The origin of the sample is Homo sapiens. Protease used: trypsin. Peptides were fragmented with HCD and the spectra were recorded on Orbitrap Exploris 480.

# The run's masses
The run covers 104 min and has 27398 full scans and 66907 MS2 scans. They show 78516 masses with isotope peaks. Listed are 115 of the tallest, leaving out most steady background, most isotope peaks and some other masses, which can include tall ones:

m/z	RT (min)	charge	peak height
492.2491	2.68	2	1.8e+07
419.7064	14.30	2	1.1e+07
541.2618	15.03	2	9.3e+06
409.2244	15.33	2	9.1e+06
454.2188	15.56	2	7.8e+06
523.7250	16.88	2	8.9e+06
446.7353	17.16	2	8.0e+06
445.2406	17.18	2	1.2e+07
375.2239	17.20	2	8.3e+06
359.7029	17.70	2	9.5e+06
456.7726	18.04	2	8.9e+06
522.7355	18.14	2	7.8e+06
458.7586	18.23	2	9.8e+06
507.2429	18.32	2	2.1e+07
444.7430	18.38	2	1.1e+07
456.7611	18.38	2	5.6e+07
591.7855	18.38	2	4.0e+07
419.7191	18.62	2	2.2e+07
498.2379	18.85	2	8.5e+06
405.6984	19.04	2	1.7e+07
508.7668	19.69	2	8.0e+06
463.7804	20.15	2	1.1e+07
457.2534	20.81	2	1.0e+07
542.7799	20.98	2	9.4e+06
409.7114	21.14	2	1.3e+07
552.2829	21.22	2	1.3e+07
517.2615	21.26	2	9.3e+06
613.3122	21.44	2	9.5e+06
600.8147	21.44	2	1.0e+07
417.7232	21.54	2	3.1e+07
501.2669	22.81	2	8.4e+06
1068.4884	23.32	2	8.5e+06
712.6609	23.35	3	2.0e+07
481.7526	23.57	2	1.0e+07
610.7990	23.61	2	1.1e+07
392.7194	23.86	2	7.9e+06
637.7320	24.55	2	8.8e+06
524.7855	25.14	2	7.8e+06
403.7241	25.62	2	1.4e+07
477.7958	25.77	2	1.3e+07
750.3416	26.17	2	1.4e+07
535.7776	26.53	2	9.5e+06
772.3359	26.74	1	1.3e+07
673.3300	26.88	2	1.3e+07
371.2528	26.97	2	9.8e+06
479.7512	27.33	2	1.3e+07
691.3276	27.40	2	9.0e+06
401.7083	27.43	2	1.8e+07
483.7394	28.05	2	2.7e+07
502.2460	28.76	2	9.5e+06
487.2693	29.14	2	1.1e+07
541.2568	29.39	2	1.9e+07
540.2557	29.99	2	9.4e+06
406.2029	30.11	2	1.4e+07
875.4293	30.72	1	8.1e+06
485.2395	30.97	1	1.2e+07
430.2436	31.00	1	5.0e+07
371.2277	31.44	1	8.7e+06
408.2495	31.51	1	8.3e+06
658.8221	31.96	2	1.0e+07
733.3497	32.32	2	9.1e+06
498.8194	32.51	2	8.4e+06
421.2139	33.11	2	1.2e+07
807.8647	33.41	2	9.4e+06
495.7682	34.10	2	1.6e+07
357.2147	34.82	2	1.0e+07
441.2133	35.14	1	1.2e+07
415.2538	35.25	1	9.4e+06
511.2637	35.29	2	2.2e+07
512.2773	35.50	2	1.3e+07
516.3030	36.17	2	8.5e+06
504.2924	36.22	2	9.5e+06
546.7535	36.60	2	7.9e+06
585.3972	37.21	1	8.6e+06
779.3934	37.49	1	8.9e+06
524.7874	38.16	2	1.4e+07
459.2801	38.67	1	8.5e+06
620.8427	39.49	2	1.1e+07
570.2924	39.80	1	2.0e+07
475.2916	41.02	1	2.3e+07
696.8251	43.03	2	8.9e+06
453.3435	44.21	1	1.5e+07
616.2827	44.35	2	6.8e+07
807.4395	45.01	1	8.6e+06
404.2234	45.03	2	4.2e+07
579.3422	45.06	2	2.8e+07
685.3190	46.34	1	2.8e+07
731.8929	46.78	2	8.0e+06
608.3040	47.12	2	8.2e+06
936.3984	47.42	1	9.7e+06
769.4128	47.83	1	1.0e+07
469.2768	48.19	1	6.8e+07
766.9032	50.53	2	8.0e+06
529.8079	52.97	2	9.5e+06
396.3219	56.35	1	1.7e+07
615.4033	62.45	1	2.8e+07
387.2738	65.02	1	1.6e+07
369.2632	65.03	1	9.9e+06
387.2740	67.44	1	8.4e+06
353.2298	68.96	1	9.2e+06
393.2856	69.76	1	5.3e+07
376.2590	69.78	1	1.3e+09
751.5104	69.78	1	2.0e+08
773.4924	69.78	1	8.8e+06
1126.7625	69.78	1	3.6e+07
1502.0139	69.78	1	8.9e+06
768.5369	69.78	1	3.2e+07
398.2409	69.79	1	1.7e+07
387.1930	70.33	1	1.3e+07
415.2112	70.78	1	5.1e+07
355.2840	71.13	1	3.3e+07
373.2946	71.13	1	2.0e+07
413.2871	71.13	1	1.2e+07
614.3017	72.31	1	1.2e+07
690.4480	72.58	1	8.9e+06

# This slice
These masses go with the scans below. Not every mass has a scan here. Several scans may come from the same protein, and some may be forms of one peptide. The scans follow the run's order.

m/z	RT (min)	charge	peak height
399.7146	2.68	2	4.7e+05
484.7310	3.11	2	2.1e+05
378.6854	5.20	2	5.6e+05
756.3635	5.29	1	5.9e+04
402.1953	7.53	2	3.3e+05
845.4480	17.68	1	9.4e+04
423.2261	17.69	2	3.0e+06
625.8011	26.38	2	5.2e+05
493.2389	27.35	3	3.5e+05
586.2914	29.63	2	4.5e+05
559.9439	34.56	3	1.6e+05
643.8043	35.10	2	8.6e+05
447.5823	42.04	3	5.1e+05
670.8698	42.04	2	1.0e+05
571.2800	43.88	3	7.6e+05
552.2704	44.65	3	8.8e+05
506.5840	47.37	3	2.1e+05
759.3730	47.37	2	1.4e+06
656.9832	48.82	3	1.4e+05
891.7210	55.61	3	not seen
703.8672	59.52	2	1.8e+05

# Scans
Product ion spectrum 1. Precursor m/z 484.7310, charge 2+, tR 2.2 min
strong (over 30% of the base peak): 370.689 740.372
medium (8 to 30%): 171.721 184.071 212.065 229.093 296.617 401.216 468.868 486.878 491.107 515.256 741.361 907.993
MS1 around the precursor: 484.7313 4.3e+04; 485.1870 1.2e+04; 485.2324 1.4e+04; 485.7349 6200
Call: NNPQNPER
Confidence: favoured, 75%
Protein: Maltase-glucoamylase (MGAM, O43451), if the peptide is right
Fragment annotation: {"212.07": "b2-NH3+", "229.09": "b2+", "370.69": "y6++", "401.22": "y3+", "515.26": "y4+", "740.37": "y6+"}

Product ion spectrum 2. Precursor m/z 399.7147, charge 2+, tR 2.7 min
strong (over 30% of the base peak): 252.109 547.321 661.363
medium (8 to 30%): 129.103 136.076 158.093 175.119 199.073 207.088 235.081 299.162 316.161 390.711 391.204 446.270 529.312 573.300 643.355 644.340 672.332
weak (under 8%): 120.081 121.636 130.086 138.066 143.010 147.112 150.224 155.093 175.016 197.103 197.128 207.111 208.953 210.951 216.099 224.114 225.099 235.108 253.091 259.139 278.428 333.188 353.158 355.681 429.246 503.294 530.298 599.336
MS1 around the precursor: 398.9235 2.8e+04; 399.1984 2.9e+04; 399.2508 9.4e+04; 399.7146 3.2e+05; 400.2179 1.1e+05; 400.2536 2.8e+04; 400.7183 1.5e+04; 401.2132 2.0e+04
Call: HNTIGTR
Confidence: secure, 99%
Protein: Maltase-glucoamylase (MGAM, O43451)
Fragment annotation: {"158.09": "y1-NH3+", "175.12": "y1+", "216.10": "internal NT", "224.11": "a2+", "235.08": "b2-NH3+", "252.11": "b2+", "259.14": "y2-NH3+", "316.16": "y3-NH3+", "333.19": "y3+", "353.16": "b3+", "390.71": "prec-H2O++", "391.20": "prec-NH3++", "429.25": "y4-NH3+", "446.27": "y4+", "529.31": "y5-H2O+", "530.30": "y5-NH3+", "547.32": "y5+", "643.36": "y6-H2O+", "644.34": "y6-NH3+", "661.36": "y6+"}

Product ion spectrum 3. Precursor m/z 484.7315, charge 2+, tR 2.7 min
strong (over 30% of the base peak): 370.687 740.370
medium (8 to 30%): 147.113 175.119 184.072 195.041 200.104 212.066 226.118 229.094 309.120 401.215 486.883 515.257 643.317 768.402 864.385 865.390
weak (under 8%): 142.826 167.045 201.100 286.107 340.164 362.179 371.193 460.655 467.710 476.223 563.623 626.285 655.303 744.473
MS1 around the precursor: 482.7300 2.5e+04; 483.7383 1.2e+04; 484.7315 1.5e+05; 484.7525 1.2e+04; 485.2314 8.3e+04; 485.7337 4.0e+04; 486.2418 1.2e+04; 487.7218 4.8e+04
Call: NNPQNPER
Confidence: secure, 99%
Protein: Maltase-glucoamylase (MGAM, O43451)
Fragment annotation: {"175.12": "y1+", "201.10": "a2+", "212.07": "b2-NH3+", "226.12": "internal PQ", "229.09": "b2+", "309.12": "b3-NH3+", "340.16": "internal NPQ", "362.18": "y6-NH3++", "370.69": "y6++", "401.22": "y3+", "476.22": "prec-NH3++", "515.26": "y4+", "626.29": "y5-NH3+", "643.32": "y5+", "740.37": "y6+"}

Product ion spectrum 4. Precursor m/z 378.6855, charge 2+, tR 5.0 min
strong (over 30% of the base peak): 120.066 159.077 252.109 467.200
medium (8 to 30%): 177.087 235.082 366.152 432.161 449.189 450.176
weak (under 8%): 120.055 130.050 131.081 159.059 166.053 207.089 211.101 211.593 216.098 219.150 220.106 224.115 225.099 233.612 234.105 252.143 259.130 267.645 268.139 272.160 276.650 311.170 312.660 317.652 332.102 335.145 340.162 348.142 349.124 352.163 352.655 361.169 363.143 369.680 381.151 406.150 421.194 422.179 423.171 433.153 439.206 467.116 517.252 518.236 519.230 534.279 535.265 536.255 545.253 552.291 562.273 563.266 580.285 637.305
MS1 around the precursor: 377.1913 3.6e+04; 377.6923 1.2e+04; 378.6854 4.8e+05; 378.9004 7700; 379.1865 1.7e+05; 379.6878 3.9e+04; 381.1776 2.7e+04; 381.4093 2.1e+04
Call: NHNTIGT
Confidence: probable, 95%
Protein: Maltase-glucoamylase (MGAM, O43451)
Fragment annotation: {"120.07": "y1+", "159.08": "y2-H2O+", "177.09": "y2+", "216.10": "internal NT", "224.12": "a2+", "225.10": "b4-H2O++", "234.11": "b4++", "235.08": "b2-NH3+", "252.11": "b2+", "272.16": "y3-H2O+", "312.66": "y6-H2O++", "348.14": "b3-H2O+", "349.12": "b3-NH3+", "366.15": "b3+", "369.68": "prec-H2O++", "439.21": "a4+", "449.19": "b4-H2O+", "450.18": "b4-NH3+", "467.20": "b4+", "552.29": "a5+", "562.27": "b5-H2O+", "580.29": "b5+", "637.31": "b6+"}

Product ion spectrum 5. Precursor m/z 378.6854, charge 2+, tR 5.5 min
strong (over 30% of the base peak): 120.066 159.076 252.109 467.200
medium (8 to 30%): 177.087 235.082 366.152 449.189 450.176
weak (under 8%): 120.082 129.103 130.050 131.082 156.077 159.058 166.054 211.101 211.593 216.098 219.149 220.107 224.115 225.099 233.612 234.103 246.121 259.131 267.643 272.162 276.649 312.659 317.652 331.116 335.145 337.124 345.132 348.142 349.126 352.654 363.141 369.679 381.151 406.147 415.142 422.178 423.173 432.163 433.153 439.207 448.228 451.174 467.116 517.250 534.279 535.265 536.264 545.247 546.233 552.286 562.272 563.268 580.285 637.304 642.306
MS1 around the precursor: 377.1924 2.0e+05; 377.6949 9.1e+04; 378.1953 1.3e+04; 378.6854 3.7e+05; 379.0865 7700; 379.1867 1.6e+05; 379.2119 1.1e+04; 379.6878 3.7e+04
Same precursor as scan 4. The peaks in common include that scan's b2+, b3+, b4+, b4++, b5+, b6+, y1+ and y2+.
Call: NHNTIGT
Confidence: probable, 95%
Protein: Maltase-glucoamylase (MGAM, O43451)
Fragment annotation: {"120.07": "y1+", "159.08": "y2-H2O+", "177.09": "y2+", "216.10": "internal NT", "224.12": "a2+", "225.10": "b4-H2O++", "234.10": "b4++", "235.08": "b2-NH3+", "252.11": "b2+", "272.16": "y3-H2O+", "312.66": "y6-H2O++", "348.14": "b3-H2O+", "349.13": "b3-NH3+", "366.15": "b3+", "369.68": "prec-H2O++", "439.21": "a4+", "449.19": "b4-H2O+", "450.18": "b4-NH3+", "467.20": "b4+", "552.29": "a5+", "562.27": "b5-H2O+", "580.29": "b5+", "637.30": "b6+"}

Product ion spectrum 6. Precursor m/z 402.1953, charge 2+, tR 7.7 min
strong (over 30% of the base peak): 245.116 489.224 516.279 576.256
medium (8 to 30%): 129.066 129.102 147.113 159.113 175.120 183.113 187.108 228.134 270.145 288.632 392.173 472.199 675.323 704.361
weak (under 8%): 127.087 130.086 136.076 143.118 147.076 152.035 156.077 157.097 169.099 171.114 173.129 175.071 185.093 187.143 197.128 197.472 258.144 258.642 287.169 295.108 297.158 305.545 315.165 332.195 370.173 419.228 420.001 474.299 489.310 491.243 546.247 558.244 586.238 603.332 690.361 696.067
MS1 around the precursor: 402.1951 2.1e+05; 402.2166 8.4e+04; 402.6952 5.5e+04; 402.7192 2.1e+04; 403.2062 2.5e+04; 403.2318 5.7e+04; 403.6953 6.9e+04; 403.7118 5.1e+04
Call: GAVSPGC[+57.0215]R
Confidence: secure, 98%
Protein: Maltase-glucoamylase (MGAM, O43451)
Fragment annotation: {"129.07": "b2+", "143.12": "internal AV-CO", "157.10": "internal SP-CO", "159.11": "internal VS-CO", "169.10": "internal VS-H2O", "171.11": "internal AV", "175.12": "y1+", "185.09": "internal SP", "187.11": "internal VS", "228.13": "b3+", "245.12": "y4++", "258.14": "internal AVS", "287.17": "a4+", "288.63": "y5++", "297.16": "b4-H2O+", "315.17": "b4+", "392.17": "y3+", "472.20": "y4-NH3+", "489.22": "y4+", "558.24": "y5-H2O+", "576.26": "y5+", "675.32": "y6+"}

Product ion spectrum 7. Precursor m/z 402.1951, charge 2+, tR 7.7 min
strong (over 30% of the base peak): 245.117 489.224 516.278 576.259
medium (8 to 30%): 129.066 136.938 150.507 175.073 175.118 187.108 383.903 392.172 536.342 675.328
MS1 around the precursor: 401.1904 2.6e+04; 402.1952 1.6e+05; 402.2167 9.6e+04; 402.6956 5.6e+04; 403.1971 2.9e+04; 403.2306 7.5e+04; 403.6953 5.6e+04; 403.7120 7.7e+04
Same precursor as scan 6 and at about the same time. The peaks in common include that scan's b2+, y1+, y3+, y4+, y4++, y5+ and y6+.
Call: GAVSPGC[+57.0215]R
Confidence: secure, 99%
Protein: Maltase-glucoamylase (MGAM, O43451)
Fragment annotation: {"129.07": "b2+", "175.12": "y1+", "187.11": "internal VS", "245.12": "y4++", "392.17": "y3+", "489.22": "y4+", "576.26": "y5+", "675.33": "y6+"}

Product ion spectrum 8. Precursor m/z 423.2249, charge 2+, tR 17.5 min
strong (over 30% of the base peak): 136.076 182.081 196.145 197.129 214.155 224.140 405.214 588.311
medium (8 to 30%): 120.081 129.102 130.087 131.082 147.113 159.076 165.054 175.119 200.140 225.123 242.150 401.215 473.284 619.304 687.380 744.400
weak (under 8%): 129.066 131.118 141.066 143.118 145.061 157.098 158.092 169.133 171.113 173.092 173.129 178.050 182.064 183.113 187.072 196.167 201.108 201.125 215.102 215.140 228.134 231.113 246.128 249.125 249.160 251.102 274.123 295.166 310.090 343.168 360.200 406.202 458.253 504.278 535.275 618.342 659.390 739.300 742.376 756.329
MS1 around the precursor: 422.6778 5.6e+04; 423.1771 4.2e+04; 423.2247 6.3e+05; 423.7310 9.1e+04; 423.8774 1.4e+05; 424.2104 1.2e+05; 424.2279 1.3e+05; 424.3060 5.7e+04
Call: TGVDINAR
Confidence: probable, 90%
Protein: Maltase-glucoamylase (MGAM, O43451)
Fragment annotation: {"131.08": "a2+", "141.07": "b2-H2O+", "158.09": "y1-NH3+", "159.08": "b2+", "175.12": "y1+", "360.20": "y3+", "473.28": "y4+", "588.31": "y5+", "687.38": "y6+", "744.40": "y7+"}

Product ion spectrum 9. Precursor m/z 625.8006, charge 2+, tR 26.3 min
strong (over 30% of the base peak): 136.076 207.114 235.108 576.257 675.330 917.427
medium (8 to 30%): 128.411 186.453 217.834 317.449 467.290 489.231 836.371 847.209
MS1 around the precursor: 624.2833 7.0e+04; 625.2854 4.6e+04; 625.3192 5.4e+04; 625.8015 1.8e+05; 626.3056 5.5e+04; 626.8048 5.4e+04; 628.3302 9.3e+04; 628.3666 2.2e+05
Call: SFVNGAVSPGC[+57.0215]R
Confidence: probable, 90%
Protein: Maltase-glucoamylase (MGAM, O43451)
Fragment annotation: {"207.11": "a2+", "235.11": "b2+", "576.26": "y5+", "675.33": "y6+", "917.43": "y9+"}

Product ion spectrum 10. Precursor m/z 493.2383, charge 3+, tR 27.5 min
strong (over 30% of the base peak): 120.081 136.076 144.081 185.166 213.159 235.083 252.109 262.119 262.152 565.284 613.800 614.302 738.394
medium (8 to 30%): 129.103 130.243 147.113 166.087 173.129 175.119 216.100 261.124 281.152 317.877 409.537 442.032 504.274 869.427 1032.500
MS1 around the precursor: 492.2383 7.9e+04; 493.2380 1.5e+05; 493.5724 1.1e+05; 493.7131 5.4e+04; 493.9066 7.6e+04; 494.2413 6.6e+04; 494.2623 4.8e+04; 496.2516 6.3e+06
Call: NHPPYMPHLESR
Confidence: secure, 99%
Protein: Maltase-glucoamylase (MGAM, O43451)
Fragment annotation: {"136.08": "imm Y", "175.12": "y1+", "235.08": "b2-NH3+", "252.11": "b2+", "261.12": "internal PY", "262.15": "y2+", "409.54": "y10+++", "504.27": "y4+", "565.28": "y9++", "613.80": "y10++", "614.30": "y10++ M+1", "738.39": "y6+", "869.43": "y7+", "1032.50": "y8+"}

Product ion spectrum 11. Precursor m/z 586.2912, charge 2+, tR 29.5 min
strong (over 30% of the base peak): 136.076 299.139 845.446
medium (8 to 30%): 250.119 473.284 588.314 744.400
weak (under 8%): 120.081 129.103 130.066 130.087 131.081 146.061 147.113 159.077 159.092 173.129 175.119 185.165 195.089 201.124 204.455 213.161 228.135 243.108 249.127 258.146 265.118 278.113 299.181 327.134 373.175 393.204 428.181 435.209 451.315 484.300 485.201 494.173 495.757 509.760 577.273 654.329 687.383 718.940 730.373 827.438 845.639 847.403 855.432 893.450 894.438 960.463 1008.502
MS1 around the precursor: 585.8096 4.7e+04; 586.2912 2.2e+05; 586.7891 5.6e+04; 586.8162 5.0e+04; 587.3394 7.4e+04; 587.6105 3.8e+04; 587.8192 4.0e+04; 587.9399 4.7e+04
Relative to scan 8, the neutral mass is about 326.13 Da heavier. Recurring here: scan 8's y1+, y4+, y5+, y6+ and y7+. Moved by the same mass: scan 8's b2+ to 485.20 (b4+ here).
Call: YYTGVDINAR
Confidence: secure, 99%
Protein: Maltase-glucoamylase (MGAM, O43451)
Fragment annotation: {"131.08": "internal TG-CO", "136.08": "imm Y", "159.08": "internal TG", "175.12": "y1+", "228.14": "internal IN", "258.15": "internal TGV", "265.12": "internal YT", "299.14": "a2+", "327.13": "b2+", "373.18": "internal TGVD", "428.18": "b3+", "473.28": "y4+", "485.20": "b4+", "495.76": "y9-H2O++", "588.31": "y5+", "687.38": "y6+", "744.40": "y7+", "827.44": "y8-H2O+", "845.45": "y8+", "1008.50": "y9+"}

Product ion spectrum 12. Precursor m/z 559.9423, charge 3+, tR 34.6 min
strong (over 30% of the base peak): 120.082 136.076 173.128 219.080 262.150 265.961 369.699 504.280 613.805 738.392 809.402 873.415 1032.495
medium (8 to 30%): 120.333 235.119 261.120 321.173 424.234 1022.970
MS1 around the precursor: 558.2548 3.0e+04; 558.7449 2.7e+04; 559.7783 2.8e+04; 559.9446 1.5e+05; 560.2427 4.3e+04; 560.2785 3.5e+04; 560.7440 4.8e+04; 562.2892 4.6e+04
Relative to scan 10, this peptide measures about 200.11 Da heavier. Shared peaks include scan 10's y2+, y4+, y6+, y8+ and y10++.
Call: SLNHPPYMPHLESR
Confidence: secure, 99%
Protein: Maltase-glucoamylase (MGAM, O43451)
Fragment annotation: {"136.08": "imm Y", "173.13": "a2+", "235.12": "internal HP", "262.15": "y2+", "321.17": "y5++", "369.70": "y6++", "504.28": "y4+", "613.81": "y10++", "738.39": "y6+", "809.40": "b7+", "1032.50": "y8+"}

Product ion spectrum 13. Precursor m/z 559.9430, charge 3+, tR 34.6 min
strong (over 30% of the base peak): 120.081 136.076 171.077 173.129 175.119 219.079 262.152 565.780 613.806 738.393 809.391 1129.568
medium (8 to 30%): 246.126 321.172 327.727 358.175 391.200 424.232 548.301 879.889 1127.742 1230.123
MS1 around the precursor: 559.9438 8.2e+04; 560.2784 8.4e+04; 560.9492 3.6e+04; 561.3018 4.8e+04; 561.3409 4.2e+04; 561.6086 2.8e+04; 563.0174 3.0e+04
Same precursor as scan 12 and at about the same time. Shared peaks include scan 12's b7+, y2+, y5++, y6+ and y10++.
Call: SLNHPPYMPHLESR
Confidence: secure, 99%
Protein: Maltase-glucoamylase (MGAM, O43451)
Fragment annotation: {"136.08": "imm Y", "173.13": "a2+", "175.12": "y1+", "262.15": "y2+", "321.17": "y5++", "358.18": "internal PPY", "391.20": "y3+", "613.81": "y10++", "738.39": "y6+", "809.39": "b7+", "1129.57": "y9+"}

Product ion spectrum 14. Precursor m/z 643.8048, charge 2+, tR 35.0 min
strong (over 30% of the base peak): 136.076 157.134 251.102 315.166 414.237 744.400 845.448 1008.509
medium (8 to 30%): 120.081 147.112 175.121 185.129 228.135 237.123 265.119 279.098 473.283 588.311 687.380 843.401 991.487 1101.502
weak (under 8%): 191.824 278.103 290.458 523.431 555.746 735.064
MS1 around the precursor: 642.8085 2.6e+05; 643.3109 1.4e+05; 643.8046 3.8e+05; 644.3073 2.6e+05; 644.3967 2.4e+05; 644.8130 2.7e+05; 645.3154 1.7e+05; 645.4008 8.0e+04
Compared with scan 11, this peptide measures about 115.03 Da heavier. The peaks in common include scan 11's y1+, y4+, y5+, y6+, y7+, y8+ and y9+.
Call: DYYTGVDINAR
Confidence: secure, 99%
Protein: Maltase-glucoamylase (MGAM, O43451)
Fragment annotation: {"136.08": "imm Y", "175.12": "y1+", "228.14": "internal IN", "237.12": "internal YT-CO", "251.10": "a2+", "265.12": "internal YT", "279.10": "b2+", "473.28": "y4+", "588.31": "y5+", "687.38": "y6+", "744.40": "y7+", "845.45": "y8+", "991.49": "y9-NH3+", "1008.51": "y9+"}

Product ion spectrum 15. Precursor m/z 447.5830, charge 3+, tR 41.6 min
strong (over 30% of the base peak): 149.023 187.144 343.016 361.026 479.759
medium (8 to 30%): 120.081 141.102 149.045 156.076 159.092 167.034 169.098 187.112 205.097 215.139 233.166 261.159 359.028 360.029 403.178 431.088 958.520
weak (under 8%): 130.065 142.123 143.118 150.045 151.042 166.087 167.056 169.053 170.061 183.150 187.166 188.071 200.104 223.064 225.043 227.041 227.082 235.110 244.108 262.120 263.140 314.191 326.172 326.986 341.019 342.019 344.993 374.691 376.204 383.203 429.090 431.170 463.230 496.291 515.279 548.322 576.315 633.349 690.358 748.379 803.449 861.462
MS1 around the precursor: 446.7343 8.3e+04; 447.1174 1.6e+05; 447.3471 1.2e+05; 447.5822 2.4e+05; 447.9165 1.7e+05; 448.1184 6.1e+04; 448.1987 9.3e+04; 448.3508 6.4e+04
Call: TLPAPLDHINLH
Confidence: secure, 99%
Protein: Maltase-glucoamylase (MGAM, O43451)
Fragment annotation: {"156.08": "y1+", "187.14": "a2+", "215.14": "b2+", "326.17": "internal PLD", "374.69": "y6++", "376.20": "y10+++", "383.20": "y3+", "463.23": "internal PLDH", "479.76": "y8++", "496.29": "y4+", "515.28": "y9++", "576.32": "internal PLDHI", "633.35": "y5+", "690.36": "internal PLDHIN", "748.38": "y6+", "861.46": "y7+"}

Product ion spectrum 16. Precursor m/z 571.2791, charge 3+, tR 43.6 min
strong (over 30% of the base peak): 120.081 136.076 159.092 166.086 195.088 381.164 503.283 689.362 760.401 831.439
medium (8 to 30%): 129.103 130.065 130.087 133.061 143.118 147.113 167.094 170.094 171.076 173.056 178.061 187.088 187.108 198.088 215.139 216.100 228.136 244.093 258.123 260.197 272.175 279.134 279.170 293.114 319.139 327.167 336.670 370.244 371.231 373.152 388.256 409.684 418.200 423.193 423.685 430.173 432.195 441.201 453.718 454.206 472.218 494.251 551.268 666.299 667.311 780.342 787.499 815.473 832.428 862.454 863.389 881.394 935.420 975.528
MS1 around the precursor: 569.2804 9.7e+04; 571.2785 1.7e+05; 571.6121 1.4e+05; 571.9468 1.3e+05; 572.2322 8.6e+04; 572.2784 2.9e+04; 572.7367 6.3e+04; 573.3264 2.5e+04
Call: GHWLGDNTAAWDQLK
Confidence: secure, 99%
Protein: Maltase-glucoamylase (MGAM, O43451)
Fragment annotation: {"129.10": "y1-H2O+", "130.09": "y1-NH3+", "147.11": "y1+", "159.09": "imm W", "167.09": "a2+", "173.06": "internal GD", "195.09": "b2+", "198.09": "internal NT-H2O", "216.10": "internal NT", "244.09": "internal DQ", "258.12": "internal AW", "260.20": "y2+", "336.67": "y5-NH3++", "370.24": "y3-H2O+", "371.23": "y3-NH3+", "373.15": "internal AWD", "381.16": "b3+", "388.26": "y3+", "430.17": "internal WDQ", "432.20": "b8-H2O++", "441.20": "b8++", "472.22": "internal WLGD", "494.25": "b4+", "503.28": "y4+", "551.27": "b5+", "666.30": "b6+", "689.36": "y5+", "760.40": "y6+", "780.34": "b7+", "831.44": "y7+", "881.39": "b8+"}

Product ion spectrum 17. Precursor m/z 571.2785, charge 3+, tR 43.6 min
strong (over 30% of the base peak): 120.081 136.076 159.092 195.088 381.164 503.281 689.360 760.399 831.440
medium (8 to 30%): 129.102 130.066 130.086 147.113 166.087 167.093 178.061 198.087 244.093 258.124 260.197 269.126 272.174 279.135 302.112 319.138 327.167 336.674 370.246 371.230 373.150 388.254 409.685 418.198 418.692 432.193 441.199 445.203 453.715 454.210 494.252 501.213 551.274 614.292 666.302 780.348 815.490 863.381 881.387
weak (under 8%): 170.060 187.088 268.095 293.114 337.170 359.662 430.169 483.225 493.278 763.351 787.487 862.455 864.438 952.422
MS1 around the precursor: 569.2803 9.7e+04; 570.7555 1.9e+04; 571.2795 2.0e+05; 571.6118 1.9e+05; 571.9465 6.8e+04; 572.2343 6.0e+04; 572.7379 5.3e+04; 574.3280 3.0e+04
Same precursor as scan 16 and at about the same time. The peaks in common include scan 16's b8++, y1+, y2+, y3+, y4+, y5+, y6+ and y7+.
Call: GHWLGDNTAAWDQLK
Confidence: secure, 99%
Protein: Maltase-glucoamylase (MGAM, O43451)
Fragment annotation: {"129.10": "y1-H2O+", "130.09": "y1-NH3+", "147.11": "y1+", "159.09": "imm W", "167.09": "a2+", "195.09": "b2+", "244.09": "internal DQ", "258.12": "internal AW", "260.20": "y2+", "302.11": "internal WD", "336.67": "y5-NH3++", "370.25": "y3-H2O+", "371.23": "y3-NH3+", "373.15": "internal AWD", "381.16": "b3+", "388.25": "y3+", "432.19": "b8-H2O++", "441.20": "b8++", "494.25": "b4+", "501.21": "internal AWDQ", "503.28": "y4+", "551.27": "b5+", "666.30": "b6+", "689.36": "y5+", "760.40": "y6+", "780.35": "b7+", "831.44": "y7+", "863.38": "b8-H2O+", "881.39": "b8+", "952.42": "b9+"}

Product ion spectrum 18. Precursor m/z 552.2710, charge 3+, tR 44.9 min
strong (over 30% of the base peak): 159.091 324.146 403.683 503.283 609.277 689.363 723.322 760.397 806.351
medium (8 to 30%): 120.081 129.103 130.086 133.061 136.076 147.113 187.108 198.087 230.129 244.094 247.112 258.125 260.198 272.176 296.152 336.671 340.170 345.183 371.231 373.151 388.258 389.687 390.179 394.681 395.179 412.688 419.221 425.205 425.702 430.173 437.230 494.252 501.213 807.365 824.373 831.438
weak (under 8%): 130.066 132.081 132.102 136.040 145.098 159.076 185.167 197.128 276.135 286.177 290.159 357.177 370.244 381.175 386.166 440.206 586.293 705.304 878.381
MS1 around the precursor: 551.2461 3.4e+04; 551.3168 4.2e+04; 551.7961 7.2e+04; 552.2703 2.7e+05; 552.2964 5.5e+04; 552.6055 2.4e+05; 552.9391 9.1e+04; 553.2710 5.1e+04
Relative to scan 17, the neutral mass is about 57.02 Da lighter. The peaks in common include scan 17's y1+, y2+, y3+, y4+, y5+, y6+ and y7+. Moved by the same mass: scan 17's b3+ to 324.15 (b2+ here), b4+ to 437.23 (b3+ here), b5+ to 494.25 (b4+ here), b6+ to 609.28 (b5+ here), b7+ to 723.32 (b6+ here).
Call: HWLGDNTAAWDQLK
Confidence: secure, 99%
Protein: Maltase-glucoamylase (MGAM, O43451)
Fragment annotation: {"129.10": "y1-H2O+", "130.09": "y1-NH3+", "147.11": "y1+", "159.09": "imm W", "230.13": "internal AW-CO", "244.09": "internal DQ", "258.13": "internal AW", "260.20": "y2+", "296.15": "a2+", "324.15": "b2+", "336.67": "y5-NH3++", "345.18": "y5++", "357.18": "internal DQL", "370.24": "y3-H2O+", "371.23": "y3-NH3+", "373.15": "internal AWD", "388.26": "y3+", "403.68": "b7-H2O++", "412.69": "b7++", "419.22": "b3-H2O+", "430.17": "internal WDQ", "437.23": "b3+", "494.25": "b4+", "501.21": "internal AWDQ", "503.28": "y4+", "609.28": "b5+", "689.36": "y5+", "723.32": "b6+", "760.40": "y6+", "806.35": "b7-H2O+", "824.37": "b7+", "831.44": "y7+", "878.38": "b8-NH3+"}

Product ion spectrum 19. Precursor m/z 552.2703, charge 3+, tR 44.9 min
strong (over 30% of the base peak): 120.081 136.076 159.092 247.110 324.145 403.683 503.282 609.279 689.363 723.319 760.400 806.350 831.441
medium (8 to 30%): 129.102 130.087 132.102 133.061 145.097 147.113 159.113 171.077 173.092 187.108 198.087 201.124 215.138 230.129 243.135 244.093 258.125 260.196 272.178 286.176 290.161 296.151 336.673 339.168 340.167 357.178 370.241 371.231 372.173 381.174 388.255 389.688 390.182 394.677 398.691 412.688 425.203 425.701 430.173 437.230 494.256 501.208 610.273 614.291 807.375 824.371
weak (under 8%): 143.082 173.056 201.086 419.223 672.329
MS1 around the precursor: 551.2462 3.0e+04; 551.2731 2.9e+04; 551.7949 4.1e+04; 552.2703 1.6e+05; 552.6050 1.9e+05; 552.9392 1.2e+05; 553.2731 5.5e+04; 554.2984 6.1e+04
Same precursor as scan 18 and at about the same time. The peaks in common include scan 18's b7++, y1+, y2+, y3+, y4+, y5+, y6+ and y7+.
Call: HWLGDNTAAWDQLK
Confidence: secure, 99%
Protein: Maltase-glucoamylase (MGAM, O43451)
Fragment annotation: {"129.10": "y1-H2O+", "130.09": "y1-NH3+", "143.08": "internal AA", "145.10": "internal TA-CO", "147.11": "y1+", "159.09": "imm W", "173.06": "internal GD", "173.09": "internal TA", "230.13": "internal AW-CO", "244.09": "internal DQ", "258.13": "internal AW", "260.20": "y2+", "296.15": "a2+", "324.15": "b2+", "336.67": "y5-NH3++", "357.18": "internal DQL", "371.23": "y3-NH3+", "388.26": "y3+", "403.68": "b7-H2O++", "412.69": "b7++", "419.22": "b3-H2O+", "430.17": "internal WDQ", "437.23": "b3+", "494.26": "b4+", "501.21": "internal AWDQ", "503.28": "y4+", "609.28": "b5+", "672.33": "y5-NH3+", "689.36": "y5+", "723.32": "b6+", "760.40": "y6+", "806.35": "b7-H2O+", "824.37": "b7+", "831.44": "y7+"}

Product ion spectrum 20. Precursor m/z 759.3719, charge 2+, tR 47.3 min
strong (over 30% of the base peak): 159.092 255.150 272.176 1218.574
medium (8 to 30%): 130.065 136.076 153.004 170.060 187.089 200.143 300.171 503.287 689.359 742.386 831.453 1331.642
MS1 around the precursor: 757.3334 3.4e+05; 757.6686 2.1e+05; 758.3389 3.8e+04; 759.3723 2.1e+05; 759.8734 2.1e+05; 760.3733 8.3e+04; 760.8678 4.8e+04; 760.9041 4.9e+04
Against scan 19, the neutral mass is about 137.06 Da lighter. Shared peaks include that scan's y4+ and y5+. Shifted by that mass: scan 19's b3+ to 300.17 (b2+ here).
Call: WLGDNTAAWDQLK
Confidence: probable, 90%
Protein: Maltase-glucoamylase (MGAM, O43451)
Fragment annotation: {"159.09": "imm W", "272.18": "a2+", "300.17": "b2+", "503.29": "y4+", "689.36": "y5+", "742.39": "y6-H2O+", "1218.57": "y11+", "1331.64": "y12+"}

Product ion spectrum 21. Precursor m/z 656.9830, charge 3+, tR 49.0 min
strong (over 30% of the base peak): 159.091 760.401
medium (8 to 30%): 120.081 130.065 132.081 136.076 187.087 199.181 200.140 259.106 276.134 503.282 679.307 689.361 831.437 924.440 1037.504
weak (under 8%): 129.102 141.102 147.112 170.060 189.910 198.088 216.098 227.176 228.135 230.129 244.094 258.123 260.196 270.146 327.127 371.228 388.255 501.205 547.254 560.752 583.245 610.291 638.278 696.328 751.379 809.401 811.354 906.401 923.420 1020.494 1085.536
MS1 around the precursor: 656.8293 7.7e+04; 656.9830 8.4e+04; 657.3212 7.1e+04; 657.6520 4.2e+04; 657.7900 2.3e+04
Compared with scan 16, this peptide measures about 257.11 Da heavier. Recurring here: scan 16's y1+, y2+, y3+, y4+, y5+, y6+ and y7+. Moved by the same mass: scan 16's b3+ to 638.28 (b5+ here), b6+ to 923.42 (b8+ here).
Call: WAGHWLGDNTAAWDQLK
Confidence: secure, 99%
Protein: Maltase-glucoamylase (MGAM, O43451)
Fragment annotation: {"129.10": "y1-H2O+", "147.11": "y1+", "159.09": "imm W", "198.09": "internal NT-H2O", "216.10": "internal NT", "230.13": "a2+", "244.09": "internal DQ", "258.12": "b2+", "260.20": "y2+", "371.23": "y3-NH3+", "388.26": "y3+", "501.21": "internal AWDQ", "503.28": "y4+", "560.75": "b10-H2O++", "610.29": "a5+", "638.28": "b5+", "689.36": "y5+", "760.40": "y6+", "831.44": "y7+", "923.42": "b8+"}

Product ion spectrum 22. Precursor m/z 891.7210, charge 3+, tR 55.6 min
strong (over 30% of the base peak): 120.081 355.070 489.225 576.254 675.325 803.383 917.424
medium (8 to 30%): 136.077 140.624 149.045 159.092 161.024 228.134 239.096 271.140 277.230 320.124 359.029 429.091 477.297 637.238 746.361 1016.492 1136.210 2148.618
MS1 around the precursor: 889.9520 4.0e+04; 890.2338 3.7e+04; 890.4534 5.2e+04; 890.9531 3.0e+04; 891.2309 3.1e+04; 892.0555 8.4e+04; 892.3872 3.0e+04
Relative to scan 9, this peptide measures about 1422.55 Da heavier. The peaks in common include that scan's y5+, y6+ and y9+.
Call: FDGMWIDMNEPSSFVNGAVSPGC[+57.0215]R
Confidence: probable, 90%
Protein: Maltase-glucoamylase (MGAM, O43451)
Fragment annotation: {"120.08": "imm F", "159.09": "imm W", "228.13": "internal GAV", "271.14": "internal VNG", "320.12": "b3+", "489.23": "y4+", "576.25": "y5+", "637.24": "b5+", "675.33": "y6+", "746.36": "y7+", "803.38": "y8+", "917.42": "y9+", "1016.49": "y10+"}

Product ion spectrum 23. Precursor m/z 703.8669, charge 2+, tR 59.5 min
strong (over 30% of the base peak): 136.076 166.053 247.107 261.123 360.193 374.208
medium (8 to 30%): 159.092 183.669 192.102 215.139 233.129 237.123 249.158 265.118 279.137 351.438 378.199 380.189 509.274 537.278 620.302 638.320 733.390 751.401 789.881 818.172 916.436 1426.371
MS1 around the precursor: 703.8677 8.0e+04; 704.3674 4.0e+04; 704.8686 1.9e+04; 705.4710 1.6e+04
Call: YTLLPYLYTLM[+15.9949]
Confidence: secure, 99%
Protein: Maltase-glucoamylase (MGAM, O43451) (or a close relative)
Fragment annotation: {"136.08": "imm Y", "166.05": "y1+", "215.14": "y2-CH4SO+", "233.13": "internal PY-CO", "237.12": "a2+", "247.11": "b2-H2O+", "261.12": "internal PY", "265.12": "b2+", "279.14": "y2+", "360.19": "b3-H2O+", "374.21": "internal LPY", "378.20": "b3+", "380.19": "y3+", "638.32": "y5-H2O+", "733.39": "b6-H2O+", "751.40": "b6+", "916.44": "y7+"}

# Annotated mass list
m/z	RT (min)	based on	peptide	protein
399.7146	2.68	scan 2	HNTIGTR	MGAM
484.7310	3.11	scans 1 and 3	NNPQNPER	MGAM
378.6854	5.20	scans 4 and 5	NHNTIGT	MGAM
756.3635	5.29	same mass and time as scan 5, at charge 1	NHNTIGT	MGAM
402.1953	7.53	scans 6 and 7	GAVSPGC[+57.0215]R	MGAM
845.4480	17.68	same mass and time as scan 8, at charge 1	TGVDINAR	MGAM
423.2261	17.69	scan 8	TGVDINAR	MGAM
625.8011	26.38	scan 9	SFVNGAVSPGC[+57.0215]R	MGAM
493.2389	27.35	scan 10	NHPPYMPHLESR	MGAM
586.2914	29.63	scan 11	YYTGVDINAR	MGAM
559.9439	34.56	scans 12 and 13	SLNHPPYMPHLESR	MGAM
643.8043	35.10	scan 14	DYYTGVDINAR	MGAM
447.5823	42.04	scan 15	TLPAPLDHINLH	MGAM
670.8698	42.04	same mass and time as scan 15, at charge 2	TLPAPLDHINLH	MGAM
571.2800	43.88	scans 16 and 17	GHWLGDNTAAWDQLK	MGAM
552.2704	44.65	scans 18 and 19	HWLGDNTAAWDQLK	MGAM
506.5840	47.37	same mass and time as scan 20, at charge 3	WLGDNTAAWDQLK	MGAM
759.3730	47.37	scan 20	WLGDNTAAWDQLK	MGAM
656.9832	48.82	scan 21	WAGHWLGDNTAAWDQLK	MGAM
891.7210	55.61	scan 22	FDGMWIDMNEPSSFVNGAVSPGC[+57.0215]R	MGAM
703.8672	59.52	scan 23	YTLLPYLYTLM[+15.9949]	MGAM (or a close relative)

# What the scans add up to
- Scans 2, 3, 4, 5, 6, 7, 8, 9, 10, 11, 12, 13, 14, 15, 16, 17, 18, 19, 20, 21, 22 and 23: 17 peptides of Maltase-glucoamylase (MGAM, O43451). These scans cover residues 1403-1410, 1414-1437, 1440-1453, 1519-1535, 1583-1590, 1613-1623, 1684-1694 and 1699-1710 of its 2753 residues. 1 of the peptides could also come from a close relative. Scan 1 may belong here too.